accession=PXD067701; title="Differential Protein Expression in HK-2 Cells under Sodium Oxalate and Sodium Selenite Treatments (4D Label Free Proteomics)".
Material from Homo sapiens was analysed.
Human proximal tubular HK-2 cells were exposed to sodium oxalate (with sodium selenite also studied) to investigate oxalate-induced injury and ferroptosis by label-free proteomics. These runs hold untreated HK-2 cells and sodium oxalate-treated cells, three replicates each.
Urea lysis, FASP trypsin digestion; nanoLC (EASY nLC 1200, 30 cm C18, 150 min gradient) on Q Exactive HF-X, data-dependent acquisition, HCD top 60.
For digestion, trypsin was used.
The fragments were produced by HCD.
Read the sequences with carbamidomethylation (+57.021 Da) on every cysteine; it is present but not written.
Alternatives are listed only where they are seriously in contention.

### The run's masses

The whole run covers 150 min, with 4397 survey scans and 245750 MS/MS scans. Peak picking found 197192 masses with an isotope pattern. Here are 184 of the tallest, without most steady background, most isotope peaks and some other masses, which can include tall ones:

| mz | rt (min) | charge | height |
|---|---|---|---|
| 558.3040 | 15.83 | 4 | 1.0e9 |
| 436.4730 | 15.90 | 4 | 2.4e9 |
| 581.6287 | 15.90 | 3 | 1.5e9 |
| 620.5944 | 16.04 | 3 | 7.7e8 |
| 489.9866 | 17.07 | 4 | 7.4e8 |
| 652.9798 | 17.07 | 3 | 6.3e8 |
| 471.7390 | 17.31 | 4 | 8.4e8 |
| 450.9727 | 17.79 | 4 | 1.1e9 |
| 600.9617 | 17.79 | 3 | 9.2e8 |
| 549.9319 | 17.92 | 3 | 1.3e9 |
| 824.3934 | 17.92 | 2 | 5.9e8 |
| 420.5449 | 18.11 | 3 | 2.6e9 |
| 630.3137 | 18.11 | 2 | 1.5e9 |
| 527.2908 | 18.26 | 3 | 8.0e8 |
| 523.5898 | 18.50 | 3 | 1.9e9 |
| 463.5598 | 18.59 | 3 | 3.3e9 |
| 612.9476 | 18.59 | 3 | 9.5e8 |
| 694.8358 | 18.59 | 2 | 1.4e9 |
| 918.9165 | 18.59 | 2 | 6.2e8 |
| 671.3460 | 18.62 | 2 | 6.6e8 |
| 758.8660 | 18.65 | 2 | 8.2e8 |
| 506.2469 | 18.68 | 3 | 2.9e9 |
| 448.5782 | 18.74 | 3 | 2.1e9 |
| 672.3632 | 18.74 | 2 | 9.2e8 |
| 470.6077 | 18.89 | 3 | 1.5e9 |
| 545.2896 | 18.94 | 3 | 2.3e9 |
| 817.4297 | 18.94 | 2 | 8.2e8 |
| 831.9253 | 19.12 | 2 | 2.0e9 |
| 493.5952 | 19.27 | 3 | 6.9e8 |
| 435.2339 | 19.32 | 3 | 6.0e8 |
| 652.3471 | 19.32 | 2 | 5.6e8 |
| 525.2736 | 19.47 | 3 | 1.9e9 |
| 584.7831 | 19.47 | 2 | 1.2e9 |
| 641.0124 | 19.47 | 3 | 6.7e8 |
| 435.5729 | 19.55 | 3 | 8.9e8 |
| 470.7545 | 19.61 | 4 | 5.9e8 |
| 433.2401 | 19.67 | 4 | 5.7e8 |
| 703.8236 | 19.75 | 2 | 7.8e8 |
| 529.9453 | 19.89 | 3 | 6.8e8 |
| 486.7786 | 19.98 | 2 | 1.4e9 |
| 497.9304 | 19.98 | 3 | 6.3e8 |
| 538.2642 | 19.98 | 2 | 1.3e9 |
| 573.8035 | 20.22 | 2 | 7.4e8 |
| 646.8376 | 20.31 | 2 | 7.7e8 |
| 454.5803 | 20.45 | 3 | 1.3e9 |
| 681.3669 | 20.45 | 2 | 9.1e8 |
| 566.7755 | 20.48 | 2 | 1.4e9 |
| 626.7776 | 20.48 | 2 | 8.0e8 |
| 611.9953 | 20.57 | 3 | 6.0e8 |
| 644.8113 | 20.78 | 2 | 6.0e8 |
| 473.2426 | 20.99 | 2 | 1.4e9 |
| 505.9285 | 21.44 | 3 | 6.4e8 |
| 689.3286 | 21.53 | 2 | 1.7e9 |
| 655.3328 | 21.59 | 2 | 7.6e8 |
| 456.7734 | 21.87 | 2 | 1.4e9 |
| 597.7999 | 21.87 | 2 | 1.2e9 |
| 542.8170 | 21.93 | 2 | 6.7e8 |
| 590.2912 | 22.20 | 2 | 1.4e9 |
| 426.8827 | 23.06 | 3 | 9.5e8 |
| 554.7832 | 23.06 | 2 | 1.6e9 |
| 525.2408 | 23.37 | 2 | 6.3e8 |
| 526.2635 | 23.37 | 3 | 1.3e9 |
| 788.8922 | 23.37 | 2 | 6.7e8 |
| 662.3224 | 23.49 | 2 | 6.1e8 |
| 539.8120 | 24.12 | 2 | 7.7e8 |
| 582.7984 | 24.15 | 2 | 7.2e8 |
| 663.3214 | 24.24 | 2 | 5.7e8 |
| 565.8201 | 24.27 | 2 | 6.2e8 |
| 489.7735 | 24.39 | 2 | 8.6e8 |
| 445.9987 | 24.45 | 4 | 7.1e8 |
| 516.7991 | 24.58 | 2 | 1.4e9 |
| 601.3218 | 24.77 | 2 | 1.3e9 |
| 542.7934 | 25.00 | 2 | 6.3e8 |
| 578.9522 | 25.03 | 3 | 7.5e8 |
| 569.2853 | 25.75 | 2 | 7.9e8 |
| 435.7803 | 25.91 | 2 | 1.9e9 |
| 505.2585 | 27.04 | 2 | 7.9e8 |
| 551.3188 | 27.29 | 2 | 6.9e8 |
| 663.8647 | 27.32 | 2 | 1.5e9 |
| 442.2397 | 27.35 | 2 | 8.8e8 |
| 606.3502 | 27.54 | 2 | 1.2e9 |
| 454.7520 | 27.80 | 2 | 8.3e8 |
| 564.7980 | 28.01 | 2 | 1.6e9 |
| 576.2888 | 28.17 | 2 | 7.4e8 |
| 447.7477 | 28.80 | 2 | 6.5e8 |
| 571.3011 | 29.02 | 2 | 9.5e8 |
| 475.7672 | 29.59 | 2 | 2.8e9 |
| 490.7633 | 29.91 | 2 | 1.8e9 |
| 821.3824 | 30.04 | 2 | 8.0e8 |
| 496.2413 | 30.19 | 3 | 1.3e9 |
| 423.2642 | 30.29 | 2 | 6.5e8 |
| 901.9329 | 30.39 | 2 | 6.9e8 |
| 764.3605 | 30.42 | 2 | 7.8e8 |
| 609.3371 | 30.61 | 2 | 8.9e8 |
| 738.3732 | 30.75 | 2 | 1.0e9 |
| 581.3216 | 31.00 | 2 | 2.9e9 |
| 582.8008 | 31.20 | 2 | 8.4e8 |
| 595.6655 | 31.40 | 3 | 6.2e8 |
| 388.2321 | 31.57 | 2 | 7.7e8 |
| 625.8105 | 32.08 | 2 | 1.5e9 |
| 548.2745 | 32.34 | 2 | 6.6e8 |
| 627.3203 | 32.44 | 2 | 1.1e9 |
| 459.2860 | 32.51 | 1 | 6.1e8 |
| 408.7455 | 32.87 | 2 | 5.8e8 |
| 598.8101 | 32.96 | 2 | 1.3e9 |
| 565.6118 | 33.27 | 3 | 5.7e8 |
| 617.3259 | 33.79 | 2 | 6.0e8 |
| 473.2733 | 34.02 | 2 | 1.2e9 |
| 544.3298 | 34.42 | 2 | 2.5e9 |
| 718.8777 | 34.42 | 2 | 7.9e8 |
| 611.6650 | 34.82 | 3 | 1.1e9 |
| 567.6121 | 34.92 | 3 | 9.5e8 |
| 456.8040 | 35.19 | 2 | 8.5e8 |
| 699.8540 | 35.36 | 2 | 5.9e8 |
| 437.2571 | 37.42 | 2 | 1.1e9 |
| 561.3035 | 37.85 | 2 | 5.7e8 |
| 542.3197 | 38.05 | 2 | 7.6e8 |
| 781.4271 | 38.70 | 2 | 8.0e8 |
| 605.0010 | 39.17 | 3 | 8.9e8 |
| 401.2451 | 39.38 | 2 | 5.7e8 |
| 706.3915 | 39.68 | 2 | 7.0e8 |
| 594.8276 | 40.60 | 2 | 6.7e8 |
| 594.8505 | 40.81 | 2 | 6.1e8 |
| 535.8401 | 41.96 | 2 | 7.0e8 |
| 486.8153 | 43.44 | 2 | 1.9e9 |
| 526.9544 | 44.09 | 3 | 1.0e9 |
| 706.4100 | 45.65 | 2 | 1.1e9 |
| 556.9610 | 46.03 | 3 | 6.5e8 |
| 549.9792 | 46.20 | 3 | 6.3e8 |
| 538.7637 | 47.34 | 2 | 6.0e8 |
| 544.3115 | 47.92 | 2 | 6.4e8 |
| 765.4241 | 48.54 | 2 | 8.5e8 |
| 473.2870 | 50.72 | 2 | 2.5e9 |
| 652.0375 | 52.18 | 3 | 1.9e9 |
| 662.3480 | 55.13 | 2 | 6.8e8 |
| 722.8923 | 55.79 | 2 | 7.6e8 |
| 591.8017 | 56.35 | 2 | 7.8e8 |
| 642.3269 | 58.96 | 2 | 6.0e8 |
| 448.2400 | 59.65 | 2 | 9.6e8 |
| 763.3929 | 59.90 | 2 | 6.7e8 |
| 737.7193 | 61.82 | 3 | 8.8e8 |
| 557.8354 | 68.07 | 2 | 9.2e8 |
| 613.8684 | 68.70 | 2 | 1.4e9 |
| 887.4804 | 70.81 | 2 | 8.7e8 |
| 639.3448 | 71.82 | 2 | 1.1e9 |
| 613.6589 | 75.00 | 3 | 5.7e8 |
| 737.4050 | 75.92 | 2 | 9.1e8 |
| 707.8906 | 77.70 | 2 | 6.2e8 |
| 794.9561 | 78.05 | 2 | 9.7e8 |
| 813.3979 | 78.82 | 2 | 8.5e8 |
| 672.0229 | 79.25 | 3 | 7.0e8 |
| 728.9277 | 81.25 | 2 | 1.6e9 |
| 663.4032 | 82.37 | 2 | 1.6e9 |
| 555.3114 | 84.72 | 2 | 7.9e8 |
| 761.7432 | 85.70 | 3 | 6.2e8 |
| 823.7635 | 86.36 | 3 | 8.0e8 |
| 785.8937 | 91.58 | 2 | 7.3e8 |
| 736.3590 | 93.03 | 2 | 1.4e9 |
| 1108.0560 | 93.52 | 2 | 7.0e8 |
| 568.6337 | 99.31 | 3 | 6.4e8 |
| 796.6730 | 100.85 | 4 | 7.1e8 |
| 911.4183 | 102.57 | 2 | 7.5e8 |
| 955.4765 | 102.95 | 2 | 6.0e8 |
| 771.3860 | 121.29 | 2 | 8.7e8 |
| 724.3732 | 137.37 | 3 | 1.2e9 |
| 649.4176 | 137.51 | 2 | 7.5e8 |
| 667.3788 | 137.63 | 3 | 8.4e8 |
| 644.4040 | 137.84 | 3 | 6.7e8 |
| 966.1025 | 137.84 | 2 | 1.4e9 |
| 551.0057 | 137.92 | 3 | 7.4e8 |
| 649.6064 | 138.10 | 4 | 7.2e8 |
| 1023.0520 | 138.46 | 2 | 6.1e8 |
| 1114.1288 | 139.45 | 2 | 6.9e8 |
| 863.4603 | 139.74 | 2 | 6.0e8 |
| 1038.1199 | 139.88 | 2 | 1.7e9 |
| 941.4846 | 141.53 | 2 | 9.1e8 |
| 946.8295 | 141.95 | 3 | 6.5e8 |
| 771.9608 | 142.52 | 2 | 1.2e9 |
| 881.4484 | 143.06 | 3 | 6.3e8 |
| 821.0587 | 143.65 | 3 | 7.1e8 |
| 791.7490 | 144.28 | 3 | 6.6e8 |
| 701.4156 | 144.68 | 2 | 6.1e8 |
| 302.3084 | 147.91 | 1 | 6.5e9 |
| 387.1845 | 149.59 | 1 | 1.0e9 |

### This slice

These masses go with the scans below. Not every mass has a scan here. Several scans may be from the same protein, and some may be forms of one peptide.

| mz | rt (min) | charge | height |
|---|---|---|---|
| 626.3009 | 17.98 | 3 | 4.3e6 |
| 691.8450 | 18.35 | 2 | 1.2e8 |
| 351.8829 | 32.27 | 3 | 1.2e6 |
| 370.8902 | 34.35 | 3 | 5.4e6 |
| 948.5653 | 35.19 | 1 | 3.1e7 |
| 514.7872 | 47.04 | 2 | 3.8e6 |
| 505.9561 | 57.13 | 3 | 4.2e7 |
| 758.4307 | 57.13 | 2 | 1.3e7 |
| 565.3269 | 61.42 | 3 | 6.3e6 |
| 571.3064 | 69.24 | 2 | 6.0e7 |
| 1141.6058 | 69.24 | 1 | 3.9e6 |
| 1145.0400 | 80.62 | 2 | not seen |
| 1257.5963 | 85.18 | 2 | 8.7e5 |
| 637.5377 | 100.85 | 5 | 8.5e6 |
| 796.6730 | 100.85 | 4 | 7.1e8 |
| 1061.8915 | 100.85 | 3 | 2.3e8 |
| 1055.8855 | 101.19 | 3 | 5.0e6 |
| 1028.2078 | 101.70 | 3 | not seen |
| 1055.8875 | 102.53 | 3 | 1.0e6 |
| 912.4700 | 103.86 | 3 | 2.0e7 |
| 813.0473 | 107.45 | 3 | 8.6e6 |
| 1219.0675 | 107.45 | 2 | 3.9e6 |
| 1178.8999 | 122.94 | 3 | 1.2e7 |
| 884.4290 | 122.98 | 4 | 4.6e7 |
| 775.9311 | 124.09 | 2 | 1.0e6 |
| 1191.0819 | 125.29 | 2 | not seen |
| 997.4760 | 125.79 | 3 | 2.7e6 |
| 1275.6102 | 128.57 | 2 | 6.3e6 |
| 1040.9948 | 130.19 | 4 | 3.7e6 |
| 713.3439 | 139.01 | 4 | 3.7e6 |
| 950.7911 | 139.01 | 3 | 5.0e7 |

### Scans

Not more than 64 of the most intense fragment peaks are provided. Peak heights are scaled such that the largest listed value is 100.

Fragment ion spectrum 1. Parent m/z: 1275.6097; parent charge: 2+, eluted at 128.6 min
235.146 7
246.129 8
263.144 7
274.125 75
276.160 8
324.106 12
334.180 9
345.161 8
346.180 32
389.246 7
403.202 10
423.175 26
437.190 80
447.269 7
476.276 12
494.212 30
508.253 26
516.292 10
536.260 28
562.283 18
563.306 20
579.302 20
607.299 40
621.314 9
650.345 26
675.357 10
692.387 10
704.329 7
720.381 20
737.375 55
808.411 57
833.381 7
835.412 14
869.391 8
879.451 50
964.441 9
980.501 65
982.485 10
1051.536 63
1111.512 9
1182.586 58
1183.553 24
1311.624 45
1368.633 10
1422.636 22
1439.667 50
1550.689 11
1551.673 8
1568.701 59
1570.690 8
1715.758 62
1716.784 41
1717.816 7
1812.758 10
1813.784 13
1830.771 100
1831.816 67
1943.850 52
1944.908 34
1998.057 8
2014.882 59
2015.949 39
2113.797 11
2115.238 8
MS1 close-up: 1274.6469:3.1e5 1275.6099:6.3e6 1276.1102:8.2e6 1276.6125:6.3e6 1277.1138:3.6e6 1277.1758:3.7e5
Match: LCYVALDFEQEMATAASSSSLEK - 0.99
Labelled peaks:
276.160 y2
389.246 y3
476.276 y4
563.306 y5
650.345 y6
737.375 y7
808.411 y8
879.451 y9
980.501 y10
1051.536 y11
1182.586 y12
1311.624 y13
1439.667 y14
1568.701 y15
274.125 b2
437.190 b3
536.260 b4
607.299 b5
720.381 b6
835.412 b7
982.485 b8
1111.512 b9
1368.633 b11
1570.690 b13
1422.636 y14-17
1550.689 y15-18
1551.673 y15-17
1813.784 y17-17
246.129 a2
579.302 a5
692.387 a6
324.106 int CY
334.180 int YVA
423.175 int CYV
494.212 int CYVA

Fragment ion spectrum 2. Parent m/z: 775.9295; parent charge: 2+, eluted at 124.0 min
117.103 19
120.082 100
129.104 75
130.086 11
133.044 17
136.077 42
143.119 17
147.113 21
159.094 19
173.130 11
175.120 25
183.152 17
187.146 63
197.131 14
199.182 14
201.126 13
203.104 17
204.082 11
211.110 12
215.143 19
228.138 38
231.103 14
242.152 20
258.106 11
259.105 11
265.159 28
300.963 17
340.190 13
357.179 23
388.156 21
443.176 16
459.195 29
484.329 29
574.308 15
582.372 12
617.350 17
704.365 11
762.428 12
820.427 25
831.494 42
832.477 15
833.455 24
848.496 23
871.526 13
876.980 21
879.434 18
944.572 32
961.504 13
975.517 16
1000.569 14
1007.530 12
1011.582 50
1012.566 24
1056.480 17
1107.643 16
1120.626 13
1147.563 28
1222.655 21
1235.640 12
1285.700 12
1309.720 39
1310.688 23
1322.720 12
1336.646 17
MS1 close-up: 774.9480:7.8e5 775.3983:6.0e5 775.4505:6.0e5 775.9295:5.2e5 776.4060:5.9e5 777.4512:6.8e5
Match: AGISDYLTIEELVK - 0.99
Labelled peaks:
147.113 y1
617.350 y5
831.494 y7
944.572 y8
1107.643 y9
1222.655 y10
1309.720 y11
242.152 b3
129.104 y1-18
130.086 y1-17
136.077 imm(Y)

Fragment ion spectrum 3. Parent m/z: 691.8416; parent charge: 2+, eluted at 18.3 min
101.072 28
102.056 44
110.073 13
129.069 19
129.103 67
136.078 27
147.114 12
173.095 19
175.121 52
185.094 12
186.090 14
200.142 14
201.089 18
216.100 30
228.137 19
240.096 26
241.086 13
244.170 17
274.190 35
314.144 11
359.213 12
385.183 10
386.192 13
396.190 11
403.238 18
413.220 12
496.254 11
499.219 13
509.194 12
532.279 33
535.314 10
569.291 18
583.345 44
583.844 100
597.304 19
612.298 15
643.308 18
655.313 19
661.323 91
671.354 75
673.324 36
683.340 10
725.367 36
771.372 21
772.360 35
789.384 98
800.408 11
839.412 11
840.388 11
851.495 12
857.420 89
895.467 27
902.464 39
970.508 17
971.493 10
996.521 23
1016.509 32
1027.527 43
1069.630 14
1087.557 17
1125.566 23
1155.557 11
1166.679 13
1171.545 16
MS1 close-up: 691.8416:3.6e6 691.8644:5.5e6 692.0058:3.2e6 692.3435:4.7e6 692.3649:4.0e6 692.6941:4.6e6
Match: EQETGIQTGYTR - 0.99
Labelled peaks:
175.121 y1
496.254 y4
597.304 y5
725.367 y6
895.467 y8
996.521 y9
1125.566 y10
240.096 b2-18
241.086 b2-17
102.056 a1
101.072 imm(Q)
136.078 imm(Y)

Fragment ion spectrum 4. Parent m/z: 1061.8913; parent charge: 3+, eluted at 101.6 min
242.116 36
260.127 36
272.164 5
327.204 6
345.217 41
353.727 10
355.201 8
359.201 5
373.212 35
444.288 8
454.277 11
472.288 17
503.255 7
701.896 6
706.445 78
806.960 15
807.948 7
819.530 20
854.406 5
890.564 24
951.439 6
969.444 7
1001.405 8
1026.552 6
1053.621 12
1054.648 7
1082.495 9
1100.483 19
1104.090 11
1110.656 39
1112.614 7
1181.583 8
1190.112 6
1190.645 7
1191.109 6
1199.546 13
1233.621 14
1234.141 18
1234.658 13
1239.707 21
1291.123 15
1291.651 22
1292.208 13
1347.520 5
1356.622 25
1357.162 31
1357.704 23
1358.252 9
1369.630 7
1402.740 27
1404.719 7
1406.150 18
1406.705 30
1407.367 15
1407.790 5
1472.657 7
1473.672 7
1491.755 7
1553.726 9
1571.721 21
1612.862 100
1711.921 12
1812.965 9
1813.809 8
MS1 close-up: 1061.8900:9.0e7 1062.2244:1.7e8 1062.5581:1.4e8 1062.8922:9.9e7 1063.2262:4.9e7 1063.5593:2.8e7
Match: TTGIVMDSGDGVTHTVPIYEGYALPHAILR - 0.99
Labelled peaks:
706.445 y6
353.727 y6(2+)
819.530 y7
890.564 y8
1053.621 y9
1110.656 y10
1239.707 y11
1402.740 y12
1612.862 y14
806.960 y14(2+)
1711.921 y15
1812.965 y16
1104.090 y20(2+)
1190.112 y22(2+)
1233.621 y23(2+)
260.127 b3
373.212 b4
1472.657 b15
1571.721 b16
242.116 b3-18
355.201 b4-18
1553.726 b16-18
1473.672 b15 iso1

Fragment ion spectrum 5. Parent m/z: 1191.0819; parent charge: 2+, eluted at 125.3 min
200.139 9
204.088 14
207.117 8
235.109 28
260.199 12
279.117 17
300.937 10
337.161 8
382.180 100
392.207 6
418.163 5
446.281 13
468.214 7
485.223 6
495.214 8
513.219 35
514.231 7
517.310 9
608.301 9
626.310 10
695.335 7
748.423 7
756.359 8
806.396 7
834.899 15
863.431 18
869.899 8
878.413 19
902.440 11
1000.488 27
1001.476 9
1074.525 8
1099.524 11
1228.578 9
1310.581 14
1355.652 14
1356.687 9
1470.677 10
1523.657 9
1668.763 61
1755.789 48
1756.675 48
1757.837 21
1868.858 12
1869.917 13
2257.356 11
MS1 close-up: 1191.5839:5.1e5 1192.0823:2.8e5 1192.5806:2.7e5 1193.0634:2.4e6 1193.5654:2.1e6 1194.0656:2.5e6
Match: SFFMISPTDQQVHCWAWLK - 0.99
Labelled peaks:
260.199 y2
446.281 y3
517.310 y4
863.431 y6
1000.488 y7
1355.652 y10
1470.677 y11
1668.763 y13
834.899 y13(2+)
878.413 y14(2+)
235.109 b2
382.180 b3
513.219 b4
626.310 b5
869.899 y14-17(2+)
495.214 b4-18
608.301 b5-18
695.335 b6-18
207.117 a2
485.223 a4
279.117 int FM

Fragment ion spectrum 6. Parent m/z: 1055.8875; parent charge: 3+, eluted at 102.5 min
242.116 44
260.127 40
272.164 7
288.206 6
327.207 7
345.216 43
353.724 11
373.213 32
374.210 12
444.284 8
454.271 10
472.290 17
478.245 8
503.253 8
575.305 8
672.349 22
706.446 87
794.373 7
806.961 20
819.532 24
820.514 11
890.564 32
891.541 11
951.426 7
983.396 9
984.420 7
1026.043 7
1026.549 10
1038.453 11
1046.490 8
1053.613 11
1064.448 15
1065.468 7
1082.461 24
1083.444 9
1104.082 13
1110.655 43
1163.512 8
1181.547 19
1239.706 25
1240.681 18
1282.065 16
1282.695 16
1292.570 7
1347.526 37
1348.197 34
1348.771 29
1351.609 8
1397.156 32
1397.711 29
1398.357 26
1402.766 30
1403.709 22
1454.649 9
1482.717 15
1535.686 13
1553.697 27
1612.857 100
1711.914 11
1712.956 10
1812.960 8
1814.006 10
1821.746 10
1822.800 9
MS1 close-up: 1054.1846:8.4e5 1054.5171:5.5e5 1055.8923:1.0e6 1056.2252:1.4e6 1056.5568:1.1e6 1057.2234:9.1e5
Match: none found

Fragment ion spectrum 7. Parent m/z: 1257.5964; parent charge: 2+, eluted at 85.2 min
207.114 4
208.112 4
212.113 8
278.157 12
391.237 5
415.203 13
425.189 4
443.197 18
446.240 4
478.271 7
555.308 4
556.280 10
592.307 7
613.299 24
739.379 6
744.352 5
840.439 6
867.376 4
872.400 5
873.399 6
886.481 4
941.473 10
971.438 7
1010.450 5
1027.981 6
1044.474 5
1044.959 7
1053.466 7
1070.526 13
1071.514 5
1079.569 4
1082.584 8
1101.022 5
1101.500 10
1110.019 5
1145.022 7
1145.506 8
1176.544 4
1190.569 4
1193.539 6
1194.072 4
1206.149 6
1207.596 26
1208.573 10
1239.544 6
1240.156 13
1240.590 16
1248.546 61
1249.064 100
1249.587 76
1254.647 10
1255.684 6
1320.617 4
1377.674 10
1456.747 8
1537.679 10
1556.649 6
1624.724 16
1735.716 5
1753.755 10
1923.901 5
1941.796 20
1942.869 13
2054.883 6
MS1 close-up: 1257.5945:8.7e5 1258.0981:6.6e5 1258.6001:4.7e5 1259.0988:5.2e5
Match: QPSFLGMESCGIHETTFNSIMK - 0.99
Labelled peaks:
278.157 y2
391.237 y3
478.271 y4
592.307 y5
739.379 y6
840.439 y7
941.473 y8
1070.526 y9
1207.596 y10
1377.674 y12
1624.724 y14
1753.755 y15
971.438 y17(2+)
1027.981 y18(2+)
1101.500 y19(2+)
1145.022 y20(2+)
1193.539 y21(2+)
1190.569 y10-17
208.112 b2-18
443.197 b4-17
556.280 b5-17
613.299 b6-17
744.352 b7-17
872.400 b8-18
873.399 b8-17
1556.649 b14-17
1010.450 b18-17(2+)
1053.466 b19-18(2+)
1110.019 b20-18(2+)
1249.064 precursor-17(2+)

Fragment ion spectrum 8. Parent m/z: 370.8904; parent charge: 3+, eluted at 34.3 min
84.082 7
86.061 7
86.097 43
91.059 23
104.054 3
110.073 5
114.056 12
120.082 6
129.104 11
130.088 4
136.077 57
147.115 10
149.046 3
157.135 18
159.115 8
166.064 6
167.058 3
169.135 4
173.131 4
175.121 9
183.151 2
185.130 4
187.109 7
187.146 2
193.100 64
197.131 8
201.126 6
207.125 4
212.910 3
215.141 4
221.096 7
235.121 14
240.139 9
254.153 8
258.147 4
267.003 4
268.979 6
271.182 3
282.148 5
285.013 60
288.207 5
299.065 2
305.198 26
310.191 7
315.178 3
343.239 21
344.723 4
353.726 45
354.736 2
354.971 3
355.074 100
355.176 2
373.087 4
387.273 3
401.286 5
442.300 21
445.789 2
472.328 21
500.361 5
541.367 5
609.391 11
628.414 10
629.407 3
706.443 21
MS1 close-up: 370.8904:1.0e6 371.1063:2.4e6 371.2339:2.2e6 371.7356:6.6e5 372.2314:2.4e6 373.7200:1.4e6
Match: GYALPHAILR - 0.99
Labelled peaks:
175.121 y1
288.207 y2
401.286 y3
472.328 y4
609.391 y5
305.198 y5(2+)
706.443 y6
353.726 y6(2+)
445.789 y8(2+)
221.096 b2
271.182 y2-17
193.100 a2
157.135 int AL-28
185.130 int AL
207.125 int PH-28
235.121 int PH
86.097 imm(L/I)
110.073 imm(H)
136.077 imm(Y)

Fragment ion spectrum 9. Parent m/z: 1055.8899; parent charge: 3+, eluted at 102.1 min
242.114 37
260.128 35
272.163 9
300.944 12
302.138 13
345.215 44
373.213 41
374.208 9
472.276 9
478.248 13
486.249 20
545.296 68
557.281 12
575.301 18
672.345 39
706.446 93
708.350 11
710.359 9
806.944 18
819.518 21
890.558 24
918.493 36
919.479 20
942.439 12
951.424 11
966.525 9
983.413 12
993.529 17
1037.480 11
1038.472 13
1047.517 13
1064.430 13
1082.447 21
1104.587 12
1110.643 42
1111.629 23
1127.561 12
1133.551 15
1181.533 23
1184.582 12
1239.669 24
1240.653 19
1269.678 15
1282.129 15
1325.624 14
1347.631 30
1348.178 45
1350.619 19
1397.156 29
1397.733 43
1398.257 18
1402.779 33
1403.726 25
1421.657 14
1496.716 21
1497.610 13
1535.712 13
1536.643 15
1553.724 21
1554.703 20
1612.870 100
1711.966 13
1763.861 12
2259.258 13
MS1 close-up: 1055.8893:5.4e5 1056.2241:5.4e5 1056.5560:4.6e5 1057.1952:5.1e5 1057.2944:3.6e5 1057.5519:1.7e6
Match: TTGIVMDSGDGVTHT(-h2o)VPIYEGYALPHAILR - 0.30
Labelled peaks:
706.446 y6
819.518 y7
890.558 y8
1110.643 y10
1239.669 y11
1612.870 y14
806.944 y14(2+)
1711.966 y15
966.525 y17(2+)
1282.129 y24(2+)
260.128 b3
373.213 b4
472.276 b5
1553.724 b16
1763.861 b18
1347.631 b26(2+)
242.114 b3-18
1535.712 b16-18
345.215 a4
374.208 int PIY

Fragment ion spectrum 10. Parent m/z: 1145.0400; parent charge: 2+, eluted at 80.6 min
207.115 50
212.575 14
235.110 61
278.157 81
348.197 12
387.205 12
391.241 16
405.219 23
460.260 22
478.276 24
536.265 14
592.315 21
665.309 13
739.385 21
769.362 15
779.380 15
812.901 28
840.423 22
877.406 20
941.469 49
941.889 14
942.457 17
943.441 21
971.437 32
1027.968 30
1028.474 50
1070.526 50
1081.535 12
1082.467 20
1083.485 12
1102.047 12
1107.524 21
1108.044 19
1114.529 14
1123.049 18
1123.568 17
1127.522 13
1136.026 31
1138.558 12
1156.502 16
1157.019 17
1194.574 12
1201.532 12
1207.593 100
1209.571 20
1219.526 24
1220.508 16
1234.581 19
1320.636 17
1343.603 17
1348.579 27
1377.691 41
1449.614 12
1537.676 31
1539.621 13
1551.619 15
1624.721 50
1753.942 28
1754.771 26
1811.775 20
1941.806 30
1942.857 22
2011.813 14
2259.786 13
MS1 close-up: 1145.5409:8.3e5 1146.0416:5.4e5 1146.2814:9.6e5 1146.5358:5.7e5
Against scan 7, the neutral mass is about 225.11 Da lighter. Recurring here: that scan's y7, y8, y9, y10, y12, y14, y17(2+) and y18(2+).
Match: SFLGMESCGIHETTFNSIMK - 0.99
Labelled peaks:
278.157 y2
391.241 y3
478.276 y4
592.315 y5
739.385 y6
840.423 y7
941.469 y8
1070.526 y9
1207.593 y10
1320.636 y11
1377.691 y12
769.362 y13(2+)
1624.721 y14
877.406 y15(2+)
971.437 y17(2+)
1027.968 y18(2+)
235.110 b2
348.197 b3
405.219 b4
536.265 b5
665.309 b6
1082.467 b10
1219.526 b11
1348.579 b12
1449.614 b13
1811.775 b16
460.260 y4-18
387.205 b4-18
1201.532 b11-18
207.115 a2
1136.026 precursor-18(2+)
1028.474 y18(2+) iso1

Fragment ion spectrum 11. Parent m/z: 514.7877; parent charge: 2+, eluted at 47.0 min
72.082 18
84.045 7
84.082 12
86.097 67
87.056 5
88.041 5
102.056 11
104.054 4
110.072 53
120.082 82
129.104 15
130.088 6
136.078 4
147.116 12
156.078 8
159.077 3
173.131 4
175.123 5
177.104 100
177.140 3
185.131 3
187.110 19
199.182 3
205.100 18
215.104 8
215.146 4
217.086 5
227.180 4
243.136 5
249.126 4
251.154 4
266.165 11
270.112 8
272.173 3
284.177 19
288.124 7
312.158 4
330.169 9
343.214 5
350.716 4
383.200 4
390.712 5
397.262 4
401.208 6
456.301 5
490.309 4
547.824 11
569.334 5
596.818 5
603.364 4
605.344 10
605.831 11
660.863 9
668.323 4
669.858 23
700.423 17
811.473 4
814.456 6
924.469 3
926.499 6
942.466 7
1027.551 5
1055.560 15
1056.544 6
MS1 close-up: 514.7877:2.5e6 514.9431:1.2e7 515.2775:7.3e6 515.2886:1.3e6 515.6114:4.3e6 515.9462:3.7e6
Match: DVNPFLAPR - 0.85
Labelled peaks:
175.123 y1
272.173 y2
343.214 y3
456.301 y4
603.364 y5
700.423 y6
350.716 y6(2+)
814.456 y7
215.104 b2
88.041 a1
187.110 a2
72.082 imm(V)
86.097 imm(L/I)
87.056 imm(N)
120.082 imm(F)

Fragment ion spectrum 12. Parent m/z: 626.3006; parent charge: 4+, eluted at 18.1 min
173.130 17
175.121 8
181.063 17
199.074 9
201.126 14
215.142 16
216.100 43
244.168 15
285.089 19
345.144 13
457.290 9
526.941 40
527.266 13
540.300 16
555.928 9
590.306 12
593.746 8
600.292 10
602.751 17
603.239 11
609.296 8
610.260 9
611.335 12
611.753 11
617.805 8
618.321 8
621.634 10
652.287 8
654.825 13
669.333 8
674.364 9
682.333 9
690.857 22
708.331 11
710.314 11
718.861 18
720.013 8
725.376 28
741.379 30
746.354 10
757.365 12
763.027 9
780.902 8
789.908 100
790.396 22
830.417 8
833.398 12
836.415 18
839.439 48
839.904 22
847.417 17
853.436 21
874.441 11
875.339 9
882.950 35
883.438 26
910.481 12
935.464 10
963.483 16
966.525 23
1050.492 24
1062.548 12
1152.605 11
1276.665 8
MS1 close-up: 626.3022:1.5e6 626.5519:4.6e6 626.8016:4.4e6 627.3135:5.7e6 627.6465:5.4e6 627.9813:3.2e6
Match: SQEIDDHQHEMSVLQNAHQQK - 0.90
Labelled peaks:
540.300 y4
611.335 y5
725.376 y6
853.436 y7
966.525 y8
1152.605 y10
682.333 y17(3+)
720.013 y18(3+)
763.027 y19(3+)
216.100 b2
345.144 b3
610.260 b10(2+)
1050.492 b18(2+)
836.415 y7-17
830.417 y14-18(2+)
199.074 b2-17

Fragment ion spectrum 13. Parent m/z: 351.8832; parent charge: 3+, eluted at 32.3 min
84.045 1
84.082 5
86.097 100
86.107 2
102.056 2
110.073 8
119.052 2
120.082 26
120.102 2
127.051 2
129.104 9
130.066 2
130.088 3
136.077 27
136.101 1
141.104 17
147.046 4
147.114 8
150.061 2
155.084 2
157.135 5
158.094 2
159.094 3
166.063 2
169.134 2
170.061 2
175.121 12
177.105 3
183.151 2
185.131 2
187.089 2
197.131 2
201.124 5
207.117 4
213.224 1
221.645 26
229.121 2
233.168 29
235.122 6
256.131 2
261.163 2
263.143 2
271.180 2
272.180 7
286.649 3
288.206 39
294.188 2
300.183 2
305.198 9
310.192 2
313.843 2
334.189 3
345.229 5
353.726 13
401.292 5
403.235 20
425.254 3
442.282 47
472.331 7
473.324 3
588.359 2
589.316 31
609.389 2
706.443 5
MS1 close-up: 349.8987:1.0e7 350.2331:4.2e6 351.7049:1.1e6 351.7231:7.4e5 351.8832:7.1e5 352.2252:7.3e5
Relative to scan 8, the neutral mass is about 57.02 Da lighter. Recurring here: scan 8's y1, y2, y3, y4, y5, y5(2+), y6 and y6(2+).
Match: YALPHAILR - 0.99
Labelled peaks:
175.121 y1
288.206 y2
401.292 y3
472.331 y4
609.389 y5
305.198 y5(2+)
706.443 y6
353.726 y6(2+)
158.094 y1-17
271.180 y2-17
207.117 a2
157.135 int AL-28
185.131 int AL
235.122 int PH
86.097 imm(L/I)
110.073 imm(H)
136.077 imm(Y)

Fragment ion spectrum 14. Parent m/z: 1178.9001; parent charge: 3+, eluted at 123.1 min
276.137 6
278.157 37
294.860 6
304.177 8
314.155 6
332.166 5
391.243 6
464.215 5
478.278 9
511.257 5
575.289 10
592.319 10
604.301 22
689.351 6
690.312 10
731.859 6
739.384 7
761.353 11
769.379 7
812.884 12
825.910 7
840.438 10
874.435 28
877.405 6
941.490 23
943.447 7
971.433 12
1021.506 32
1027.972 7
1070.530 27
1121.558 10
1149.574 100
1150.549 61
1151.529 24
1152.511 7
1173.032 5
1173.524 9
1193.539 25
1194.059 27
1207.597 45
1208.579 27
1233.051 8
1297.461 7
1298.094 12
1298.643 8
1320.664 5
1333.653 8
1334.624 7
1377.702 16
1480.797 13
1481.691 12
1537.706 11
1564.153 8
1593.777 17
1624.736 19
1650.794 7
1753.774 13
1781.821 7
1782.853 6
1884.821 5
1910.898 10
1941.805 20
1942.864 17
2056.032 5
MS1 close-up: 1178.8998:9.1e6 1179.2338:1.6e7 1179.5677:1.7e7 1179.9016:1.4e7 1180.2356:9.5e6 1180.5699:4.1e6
Compared with scan 7, the neutral mass is about 1020.50 Da heavier. The peaks in common include that scan's y9, y10, y12, y14, y15, y17(2+), y18(2+) and y21(2+).
Match: FRCPEALFQPSFLGMESCGIHETTFNSIMK - 0.99
Labelled peaks:
278.157 y2
391.243 y3
478.278 y4
592.319 y5
739.384 y6
840.438 y7
941.490 y8
1070.530 y9
1207.597 y10
604.301 y10(2+)
1320.664 y11
1377.702 y12
689.351 y12(2+)
1537.706 y13
769.379 y13(2+)
1624.736 y14
812.884 y14(2+)
1753.774 y15
877.405 y15(2+)
1884.821 y16
971.433 y17(2+)
1027.972 y18(2+)
1193.539 y21(2+)
304.177 b2
464.215 b3
690.312 b5
761.353 b6
874.435 b7
1021.506 b8
511.257 b8(2+)
1149.574 b9
575.289 b9(2+)
1333.653 b11
1593.777 b13
1650.794 b14
825.910 b14(2+)
1781.821 b15
1910.898 b16
1233.051 b21(2+)
731.859 b12-18(2+)
276.137 int FQ
314.155 int PSF-18
332.166 int PSF

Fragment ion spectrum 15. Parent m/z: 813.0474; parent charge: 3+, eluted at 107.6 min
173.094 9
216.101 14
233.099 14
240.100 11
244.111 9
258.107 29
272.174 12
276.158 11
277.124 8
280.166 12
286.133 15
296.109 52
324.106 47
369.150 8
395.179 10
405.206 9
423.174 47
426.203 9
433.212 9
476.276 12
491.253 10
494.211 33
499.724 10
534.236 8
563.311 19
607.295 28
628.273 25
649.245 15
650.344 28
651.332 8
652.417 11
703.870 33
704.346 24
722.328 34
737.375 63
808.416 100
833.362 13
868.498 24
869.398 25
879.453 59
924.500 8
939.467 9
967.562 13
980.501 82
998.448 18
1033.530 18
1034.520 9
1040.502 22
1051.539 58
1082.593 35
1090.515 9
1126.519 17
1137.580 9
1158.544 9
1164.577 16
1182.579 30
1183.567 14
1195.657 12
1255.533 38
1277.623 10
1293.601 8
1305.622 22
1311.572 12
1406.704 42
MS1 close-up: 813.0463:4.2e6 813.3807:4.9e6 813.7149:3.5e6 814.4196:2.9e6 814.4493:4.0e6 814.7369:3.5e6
Relative to scan 1, this peptide measures about 113.08 Da lighter. The peaks in common include scan 1's y5, y6, y7, y8, y9, y10, y11 and y12. Shifted by that mass: that scan's b3 to 324.106 (b2 here), b4 to 423.174 (b3 here), b5 to 494.211 (b4 here), b6 to 607.295 (b5 here), b7 to 722.328 (b6 here).
Match: CYVALDFEQEMATAASSSSLEK - 0.99
Labelled peaks:
276.158 y2
476.276 y4
563.311 y5
650.344 y6
737.375 y7
808.416 y8
879.453 y9
980.501 y10
1051.539 y11
1182.579 y12
324.106 b2
423.174 b3
494.211 b4
607.295 b5
722.328 b6
869.398 b7
998.448 b8
1255.533 b10
1033.530 y11-18
1034.520 y11-17
1164.577 y12-18
1293.601 y13-18
296.109 a2
395.179 a3
173.094 int AT
277.124 int FE

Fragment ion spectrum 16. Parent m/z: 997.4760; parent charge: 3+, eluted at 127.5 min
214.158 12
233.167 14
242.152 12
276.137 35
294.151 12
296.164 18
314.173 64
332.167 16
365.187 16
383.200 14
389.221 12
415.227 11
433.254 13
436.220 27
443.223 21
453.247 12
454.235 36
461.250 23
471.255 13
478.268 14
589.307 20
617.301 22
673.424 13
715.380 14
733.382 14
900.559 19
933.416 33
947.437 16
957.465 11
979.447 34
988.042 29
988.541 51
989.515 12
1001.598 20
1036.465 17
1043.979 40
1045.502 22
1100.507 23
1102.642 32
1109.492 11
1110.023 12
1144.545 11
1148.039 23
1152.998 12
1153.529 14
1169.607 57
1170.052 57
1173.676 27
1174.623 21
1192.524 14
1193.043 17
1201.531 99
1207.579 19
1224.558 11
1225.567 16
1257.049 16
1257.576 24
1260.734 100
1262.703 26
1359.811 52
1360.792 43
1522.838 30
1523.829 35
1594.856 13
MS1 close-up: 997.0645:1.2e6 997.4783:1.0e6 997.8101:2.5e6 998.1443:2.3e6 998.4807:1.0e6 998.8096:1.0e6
Match: EALFQPSFLGMESCGIHETTFNSIM(ox)K - 0.30; or EALFQPSFLGM(ox)ESCGIHETTFNSIMK - 0.30
Same sequence; the site is what is uncertain.
Labelled peaks, taking the likeliest candidate:
294.151 y2
957.465 y8
1109.492 y19(2+)
1152.998 y20(2+)
1201.531 y21(2+)
314.173 b3
589.307 b5
276.137 y2-18
389.221 y3-18
1100.507 y19-18(2+)
1192.524 y21-18(2+)
1193.043 y21-17(2+)
1257.049 y22-17(2+)
296.164 b3-18
443.223 b4-18

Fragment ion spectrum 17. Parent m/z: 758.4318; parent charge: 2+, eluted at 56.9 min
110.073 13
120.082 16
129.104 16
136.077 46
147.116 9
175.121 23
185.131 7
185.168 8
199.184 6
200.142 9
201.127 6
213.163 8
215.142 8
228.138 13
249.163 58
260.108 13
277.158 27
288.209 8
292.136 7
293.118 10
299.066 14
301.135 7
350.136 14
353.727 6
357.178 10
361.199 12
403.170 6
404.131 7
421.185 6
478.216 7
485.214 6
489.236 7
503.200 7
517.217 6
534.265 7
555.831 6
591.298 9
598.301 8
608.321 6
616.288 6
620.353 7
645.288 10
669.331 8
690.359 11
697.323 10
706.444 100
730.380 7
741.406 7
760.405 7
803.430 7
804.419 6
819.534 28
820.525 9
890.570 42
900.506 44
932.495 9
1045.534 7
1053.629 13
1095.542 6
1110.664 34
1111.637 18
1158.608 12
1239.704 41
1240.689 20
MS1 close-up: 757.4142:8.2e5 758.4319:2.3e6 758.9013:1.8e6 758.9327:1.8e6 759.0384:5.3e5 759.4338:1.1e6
Relative to scan 8, this peptide measures about 405.20 Da heavier. The peaks in common include that scan's y1, y2, y6 and y6(2+).
Match: IYEGYALPHAILR - 0.99
Labelled peaks:
175.121 y1
288.209 y2
706.444 y6
353.727 y6(2+)
819.534 y7
890.570 y8
1053.629 y9
1110.664 y10
555.831 y10(2+)
1239.704 y11
620.353 y11(2+)
277.158 b2
697.323 b6
249.163 a2
669.331 a6
185.131 int AL
293.118 int YE
350.136 int YEG
110.073 imm(H)
136.077 imm(Y)

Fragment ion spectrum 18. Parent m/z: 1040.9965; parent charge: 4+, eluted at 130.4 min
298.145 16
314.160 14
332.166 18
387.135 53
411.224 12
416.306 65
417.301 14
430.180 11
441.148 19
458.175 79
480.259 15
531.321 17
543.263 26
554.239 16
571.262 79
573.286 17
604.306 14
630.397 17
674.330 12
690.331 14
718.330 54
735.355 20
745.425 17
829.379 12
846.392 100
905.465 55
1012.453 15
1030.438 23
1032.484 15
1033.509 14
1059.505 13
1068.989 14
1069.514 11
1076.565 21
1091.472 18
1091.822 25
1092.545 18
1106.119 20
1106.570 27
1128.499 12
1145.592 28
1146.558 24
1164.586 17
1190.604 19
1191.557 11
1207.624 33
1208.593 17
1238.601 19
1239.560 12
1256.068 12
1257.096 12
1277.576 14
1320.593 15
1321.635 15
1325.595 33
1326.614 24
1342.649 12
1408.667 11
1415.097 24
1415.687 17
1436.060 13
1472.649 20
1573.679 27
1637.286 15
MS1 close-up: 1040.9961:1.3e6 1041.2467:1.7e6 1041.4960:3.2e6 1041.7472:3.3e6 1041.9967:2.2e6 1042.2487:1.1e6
Match: CPEALFQPSFLGMESCGIHETTFNSIMK(carb)CDVDIRK - 0.40
Labelled peaks:
416.306 y3
531.321 y4
630.397 y5
745.425 y6
905.465 y7
1076.565 y8
1207.624 y9
604.306 y9(2+)
387.135 b3
458.175 b4
571.262 b5
718.330 b6
846.392 b7
1320.593 b23(2+)
1012.453 b9-18
430.180 a4
543.263 a5
690.331 a6
298.145 int PEA
332.166 int PSF

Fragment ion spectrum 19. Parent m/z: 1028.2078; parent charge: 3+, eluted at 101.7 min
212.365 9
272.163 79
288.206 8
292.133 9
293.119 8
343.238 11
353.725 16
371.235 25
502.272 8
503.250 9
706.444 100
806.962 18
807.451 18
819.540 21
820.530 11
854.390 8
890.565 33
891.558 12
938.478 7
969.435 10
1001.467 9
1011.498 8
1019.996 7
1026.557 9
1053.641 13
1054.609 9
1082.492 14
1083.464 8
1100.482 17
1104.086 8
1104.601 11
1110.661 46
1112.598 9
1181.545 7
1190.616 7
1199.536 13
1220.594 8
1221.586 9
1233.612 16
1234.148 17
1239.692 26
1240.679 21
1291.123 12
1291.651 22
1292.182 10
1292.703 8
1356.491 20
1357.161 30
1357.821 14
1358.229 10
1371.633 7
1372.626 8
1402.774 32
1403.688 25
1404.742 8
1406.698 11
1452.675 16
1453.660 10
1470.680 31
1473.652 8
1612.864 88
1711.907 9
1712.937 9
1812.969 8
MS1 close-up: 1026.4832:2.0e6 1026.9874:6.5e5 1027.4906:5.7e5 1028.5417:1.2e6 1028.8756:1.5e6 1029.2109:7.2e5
Against scan 4, this peptide measures about 101.05 Da lighter. The peaks in common include that scan's y8, y9, y10, y11, y14, y14(2+), y16 and y20(2+). Shifted by that mass: scan 4's b4 to 272.163 (b3 here), b15 to 1371.633 (b14 here), b16 to 1470.680 (b15 here).
Match: TGIVMDSGDGVTHTVPIYEGYALPHAILR - 0.90
Labelled peaks:
288.206 y2
706.444 y6
353.725 y6(2+)
819.540 y7
890.565 y8
1053.641 y9
1110.661 y10
1239.692 y11
1402.774 y12
1612.864 y14
806.962 y14(2+)
1812.969 y16
1104.086 y20(2+)
272.163 b3
371.235 b4
502.272 b5
1371.633 b14
1470.680 b15
1452.675 b15-18
343.238 a4
292.133 int GYA
1372.626 b14 iso1

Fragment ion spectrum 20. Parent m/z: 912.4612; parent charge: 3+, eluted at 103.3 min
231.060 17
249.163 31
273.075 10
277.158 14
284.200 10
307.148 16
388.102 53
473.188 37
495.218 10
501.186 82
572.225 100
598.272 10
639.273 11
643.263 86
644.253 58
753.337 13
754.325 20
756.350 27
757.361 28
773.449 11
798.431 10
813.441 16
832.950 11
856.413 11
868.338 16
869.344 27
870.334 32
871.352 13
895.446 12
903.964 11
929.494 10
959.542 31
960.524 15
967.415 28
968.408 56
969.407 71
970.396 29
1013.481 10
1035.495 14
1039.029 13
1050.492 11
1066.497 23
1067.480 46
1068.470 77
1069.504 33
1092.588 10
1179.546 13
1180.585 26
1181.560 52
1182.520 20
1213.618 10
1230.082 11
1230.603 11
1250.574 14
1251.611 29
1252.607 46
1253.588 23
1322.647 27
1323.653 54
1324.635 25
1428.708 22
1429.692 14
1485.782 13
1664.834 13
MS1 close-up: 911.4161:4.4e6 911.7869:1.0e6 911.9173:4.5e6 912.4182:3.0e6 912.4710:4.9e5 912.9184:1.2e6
Match: YLAEWMVHGYPSENVWELDLKR - 0.60
Labelled peaks:
773.449 y6
959.542 y7
1485.782 y12
1230.082 y20(2+)
277.158 b2
1250.574 b10
1069.504 b9-18
249.163 a2

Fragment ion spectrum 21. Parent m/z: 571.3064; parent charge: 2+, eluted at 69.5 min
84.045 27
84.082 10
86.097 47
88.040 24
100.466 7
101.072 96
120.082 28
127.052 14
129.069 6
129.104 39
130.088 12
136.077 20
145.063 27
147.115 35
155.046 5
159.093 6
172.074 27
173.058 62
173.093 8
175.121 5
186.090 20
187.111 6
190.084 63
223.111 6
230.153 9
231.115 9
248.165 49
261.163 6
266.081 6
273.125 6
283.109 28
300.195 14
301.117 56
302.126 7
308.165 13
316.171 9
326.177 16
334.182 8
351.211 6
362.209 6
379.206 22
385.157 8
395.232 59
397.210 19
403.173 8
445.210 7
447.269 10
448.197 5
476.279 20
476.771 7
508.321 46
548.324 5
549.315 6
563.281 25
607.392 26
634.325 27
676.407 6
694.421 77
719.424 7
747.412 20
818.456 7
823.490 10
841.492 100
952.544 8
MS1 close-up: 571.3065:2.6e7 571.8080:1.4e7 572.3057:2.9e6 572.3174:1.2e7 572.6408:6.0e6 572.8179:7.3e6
Match: DGQFSVLFTK - 0.99
Labelled peaks:
147.115 y1
248.165 y2
395.232 y3
508.321 y4
607.392 y5
694.421 y6
841.492 y7
173.058 b2
301.117 b3
129.104 y1-18
130.088 y1-17
230.153 y2-18
676.407 y6-18
823.490 y7-18
476.279 y8-18(2+)
476.771 y8-17(2+)
155.046 b2-18
283.109 b3-18
88.040 a1
145.063 a2
273.125 a3
186.090 int GQ
187.111 int SV
261.163 int LF
300.195 int SVL
316.171 int FSV-18
334.182 int FSV
362.209 int LFT
447.269 int FSVL
84.045 imm(Q-17)
84.082 imm(K-17)
86.097 imm(L/I)
101.072 imm(Q)
120.082 imm(F)

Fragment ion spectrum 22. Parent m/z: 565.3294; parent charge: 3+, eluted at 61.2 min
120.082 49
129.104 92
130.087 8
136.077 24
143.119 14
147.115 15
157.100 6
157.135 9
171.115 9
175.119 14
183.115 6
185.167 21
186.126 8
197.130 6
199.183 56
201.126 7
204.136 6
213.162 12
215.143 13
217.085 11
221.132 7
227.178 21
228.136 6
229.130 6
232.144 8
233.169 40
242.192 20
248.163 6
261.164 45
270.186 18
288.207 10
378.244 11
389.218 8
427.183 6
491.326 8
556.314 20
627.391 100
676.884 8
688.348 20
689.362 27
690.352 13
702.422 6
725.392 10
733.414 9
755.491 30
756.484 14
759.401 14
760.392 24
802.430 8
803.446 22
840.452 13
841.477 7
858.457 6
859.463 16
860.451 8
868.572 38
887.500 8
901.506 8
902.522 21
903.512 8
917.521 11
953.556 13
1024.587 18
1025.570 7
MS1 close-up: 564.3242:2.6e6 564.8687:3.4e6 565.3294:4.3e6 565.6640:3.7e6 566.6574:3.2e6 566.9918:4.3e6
Match: LIQSEVALNDLHLTK - 0.90
Labelled peaks:
147.115 y1
248.163 y2
953.556 y8
1024.587 y9
227.178 b2
129.104 y1-18
130.087 y1-17
725.392 y13-18(2+)
199.183 a2

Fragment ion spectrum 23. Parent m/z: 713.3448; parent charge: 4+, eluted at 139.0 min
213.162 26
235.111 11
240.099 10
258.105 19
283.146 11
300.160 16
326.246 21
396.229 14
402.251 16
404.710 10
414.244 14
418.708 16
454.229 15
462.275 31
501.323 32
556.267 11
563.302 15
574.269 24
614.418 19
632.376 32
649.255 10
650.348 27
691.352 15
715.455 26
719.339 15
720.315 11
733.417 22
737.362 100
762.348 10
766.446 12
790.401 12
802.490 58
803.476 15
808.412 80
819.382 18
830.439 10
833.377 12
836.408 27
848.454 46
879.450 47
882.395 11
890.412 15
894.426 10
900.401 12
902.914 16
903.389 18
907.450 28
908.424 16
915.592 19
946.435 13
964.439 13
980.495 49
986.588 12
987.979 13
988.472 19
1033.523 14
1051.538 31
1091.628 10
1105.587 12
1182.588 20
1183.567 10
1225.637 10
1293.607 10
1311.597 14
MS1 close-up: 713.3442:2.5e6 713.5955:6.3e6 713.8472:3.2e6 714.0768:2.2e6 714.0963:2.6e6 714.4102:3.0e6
Relative to scan 1, this peptide measures about 300.15 Da heavier. Shared peaks include scan 1's y6, y7, y8, y9, y10, y11, y12 and y13. Moved by the same mass: scan 1's b2 to 574.269 (b4 here), b4 to 836.408 (b6 here), b5 to 907.450 (b7 here).
Match: EK(carb)LCYVALDFEQEMATAASSSSLEK - 0.85
Labelled peaks:
563.302 y5
650.348 y6
737.362 y7
808.412 y8
404.710 y8(2+)
879.450 y9
980.495 y10
1051.538 y11
1182.588 y12
1311.597 y13
414.244 b3
574.269 b4
836.408 b6
418.708 b6(2+)
907.450 b7
454.229 b7(2+)
900.401 b14(2+)
790.401 y8-18
1033.523 y11-18
1293.607 y13-18
283.146 b2-18
396.229 b3-18
556.267 b4-18
719.339 b5-18
720.315 b5-17
819.382 b6-17
890.412 b7-17
300.160 int ALD

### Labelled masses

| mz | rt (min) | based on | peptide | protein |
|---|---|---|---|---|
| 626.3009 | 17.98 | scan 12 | SQEIDDHQHEMSVLQNAHQQK | TRIP11 |
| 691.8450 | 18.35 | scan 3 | EQETGIQTGYTR | PDPR |
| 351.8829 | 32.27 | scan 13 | YALPHAILR | ACTG1 (or a close relative) |
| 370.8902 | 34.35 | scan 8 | GYALPHAILR | ACTG1 (or a close relative) |
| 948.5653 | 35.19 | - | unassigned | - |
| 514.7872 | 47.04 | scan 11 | DVNPFLAPR | TRIP11 |
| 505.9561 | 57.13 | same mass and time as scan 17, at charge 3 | IYEGYALPHAILR | ACTG1 (or a close relative) |
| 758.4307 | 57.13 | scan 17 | IYEGYALPHAILR | ACTG1 (or a close relative) |
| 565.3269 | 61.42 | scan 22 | LIQSEVALNDLHLTK | TRIP11 |
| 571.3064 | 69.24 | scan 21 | DGQFSVLFTK | AHSG of Bos taurus, a contaminant |
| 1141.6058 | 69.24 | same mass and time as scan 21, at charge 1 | DGQFSVLFTK | AHSG of Bos taurus, a contaminant |
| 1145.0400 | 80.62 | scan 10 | SFLGMESCGIHETTFNSIMK | ACTG1 (or a close relative) |
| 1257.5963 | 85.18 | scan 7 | QPSFLGMESCGIHETTFNSIMK | ACTG1 (or a close relative) |
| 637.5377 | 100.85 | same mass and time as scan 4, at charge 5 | TTGIVMDSGDGVTHTVPIYEGYALPHAILR | ACTG1 (or a close relative) |
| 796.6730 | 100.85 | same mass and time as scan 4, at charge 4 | TTGIVMDSGDGVTHTVPIYEGYALPHAILR | ACTG1 (or a close relative) |
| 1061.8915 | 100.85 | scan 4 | TTGIVMDSGDGVTHTVPIYEGYALPHAILR | ACTG1 (or a close relative) |
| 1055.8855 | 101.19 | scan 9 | TTGIVMDSGDGVTHT(-h2o)VPIYEGYALPHAILR (only a guess) | ACTG1 (or a close relative), if the peptide is right |
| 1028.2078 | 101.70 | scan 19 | TGIVMDSGDGVTHTVPIYEGYALPHAILR | ACTG1 (or a close relative) |
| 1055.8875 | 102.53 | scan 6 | unassigned | - |
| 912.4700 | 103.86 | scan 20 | YLAEWMVHGYPSENVWELDLKR (uncertain) | PDPR, if the peptide is right |
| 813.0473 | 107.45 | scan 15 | CYVALDFEQEMATAASSSSLEK | ACTG1 (or a close relative) |
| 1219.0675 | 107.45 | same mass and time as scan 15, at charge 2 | CYVALDFEQEMATAASSSSLEK | ACTG1 (or a close relative) |
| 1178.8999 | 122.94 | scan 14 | FRCPEALFQPSFLGMESCGIHETTFNSIMK | ACTG1 (or a close relative) |
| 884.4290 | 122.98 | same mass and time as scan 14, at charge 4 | FRCPEALFQPSFLGMESCGIHETTFNSIMK | ACTG1 (or a close relative) |
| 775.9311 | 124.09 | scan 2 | AGISDYLTIEELVK | FUCA2 |
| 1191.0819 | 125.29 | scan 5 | SFFMISPTDQQVHCWAWLK | PDPR |
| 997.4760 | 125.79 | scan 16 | EALFQPSFLGMESCGIHETTFNSIM(ox)K (only a guess) | ACTG1 (or a close relative), if the peptide is right |
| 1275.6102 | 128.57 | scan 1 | LCYVALDFEQEMATAASSSSLEK | ACTG1 (or a close relative) |
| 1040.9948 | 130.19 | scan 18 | CPEALFQPSFLGMESCGIHETTFNSIMK(carb)CDVDIRK (only a guess) | ACTG1 (or a close relative), if the peptide is right |
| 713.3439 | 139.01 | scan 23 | EK(carb)LCYVALDFEQEMATAASSSSLEK | ACTG1 (or a close relative) |
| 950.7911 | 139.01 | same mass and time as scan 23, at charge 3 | EK(carb)LCYVALDFEQEMATAASSSSLEK | ACTG1 (or a close relative) |

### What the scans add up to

- Scans 1, 4, 7, 8, 10, 13, 14, 15, 17, 19 and 23: 11 peptides of Actin, cytoplasmic 2 (ACTG1, P63261). These scans cover residues 148-177, 214-238 and 255-284 of its 375 residues. Each could also come from a close relative. Scans 9, 16 and 18 may belong here too.
- Scans 3 and 5: 2 peptides of Pyruvate dehydrogenase phosphatase regulatory subunit, mitochondrial (PDPR, Q8NCN5). These scans cover residues 113-124 and 585-603 of its 879 residues. Scan 20 may belong here too.
- Scans 11, 12 and 22: 3 peptides of Thyroid receptor-interacting protein 11 (TRIP11, Q15643). These scans cover residues 226-246, 564-578 and 1918-1926 of its 1979 residues.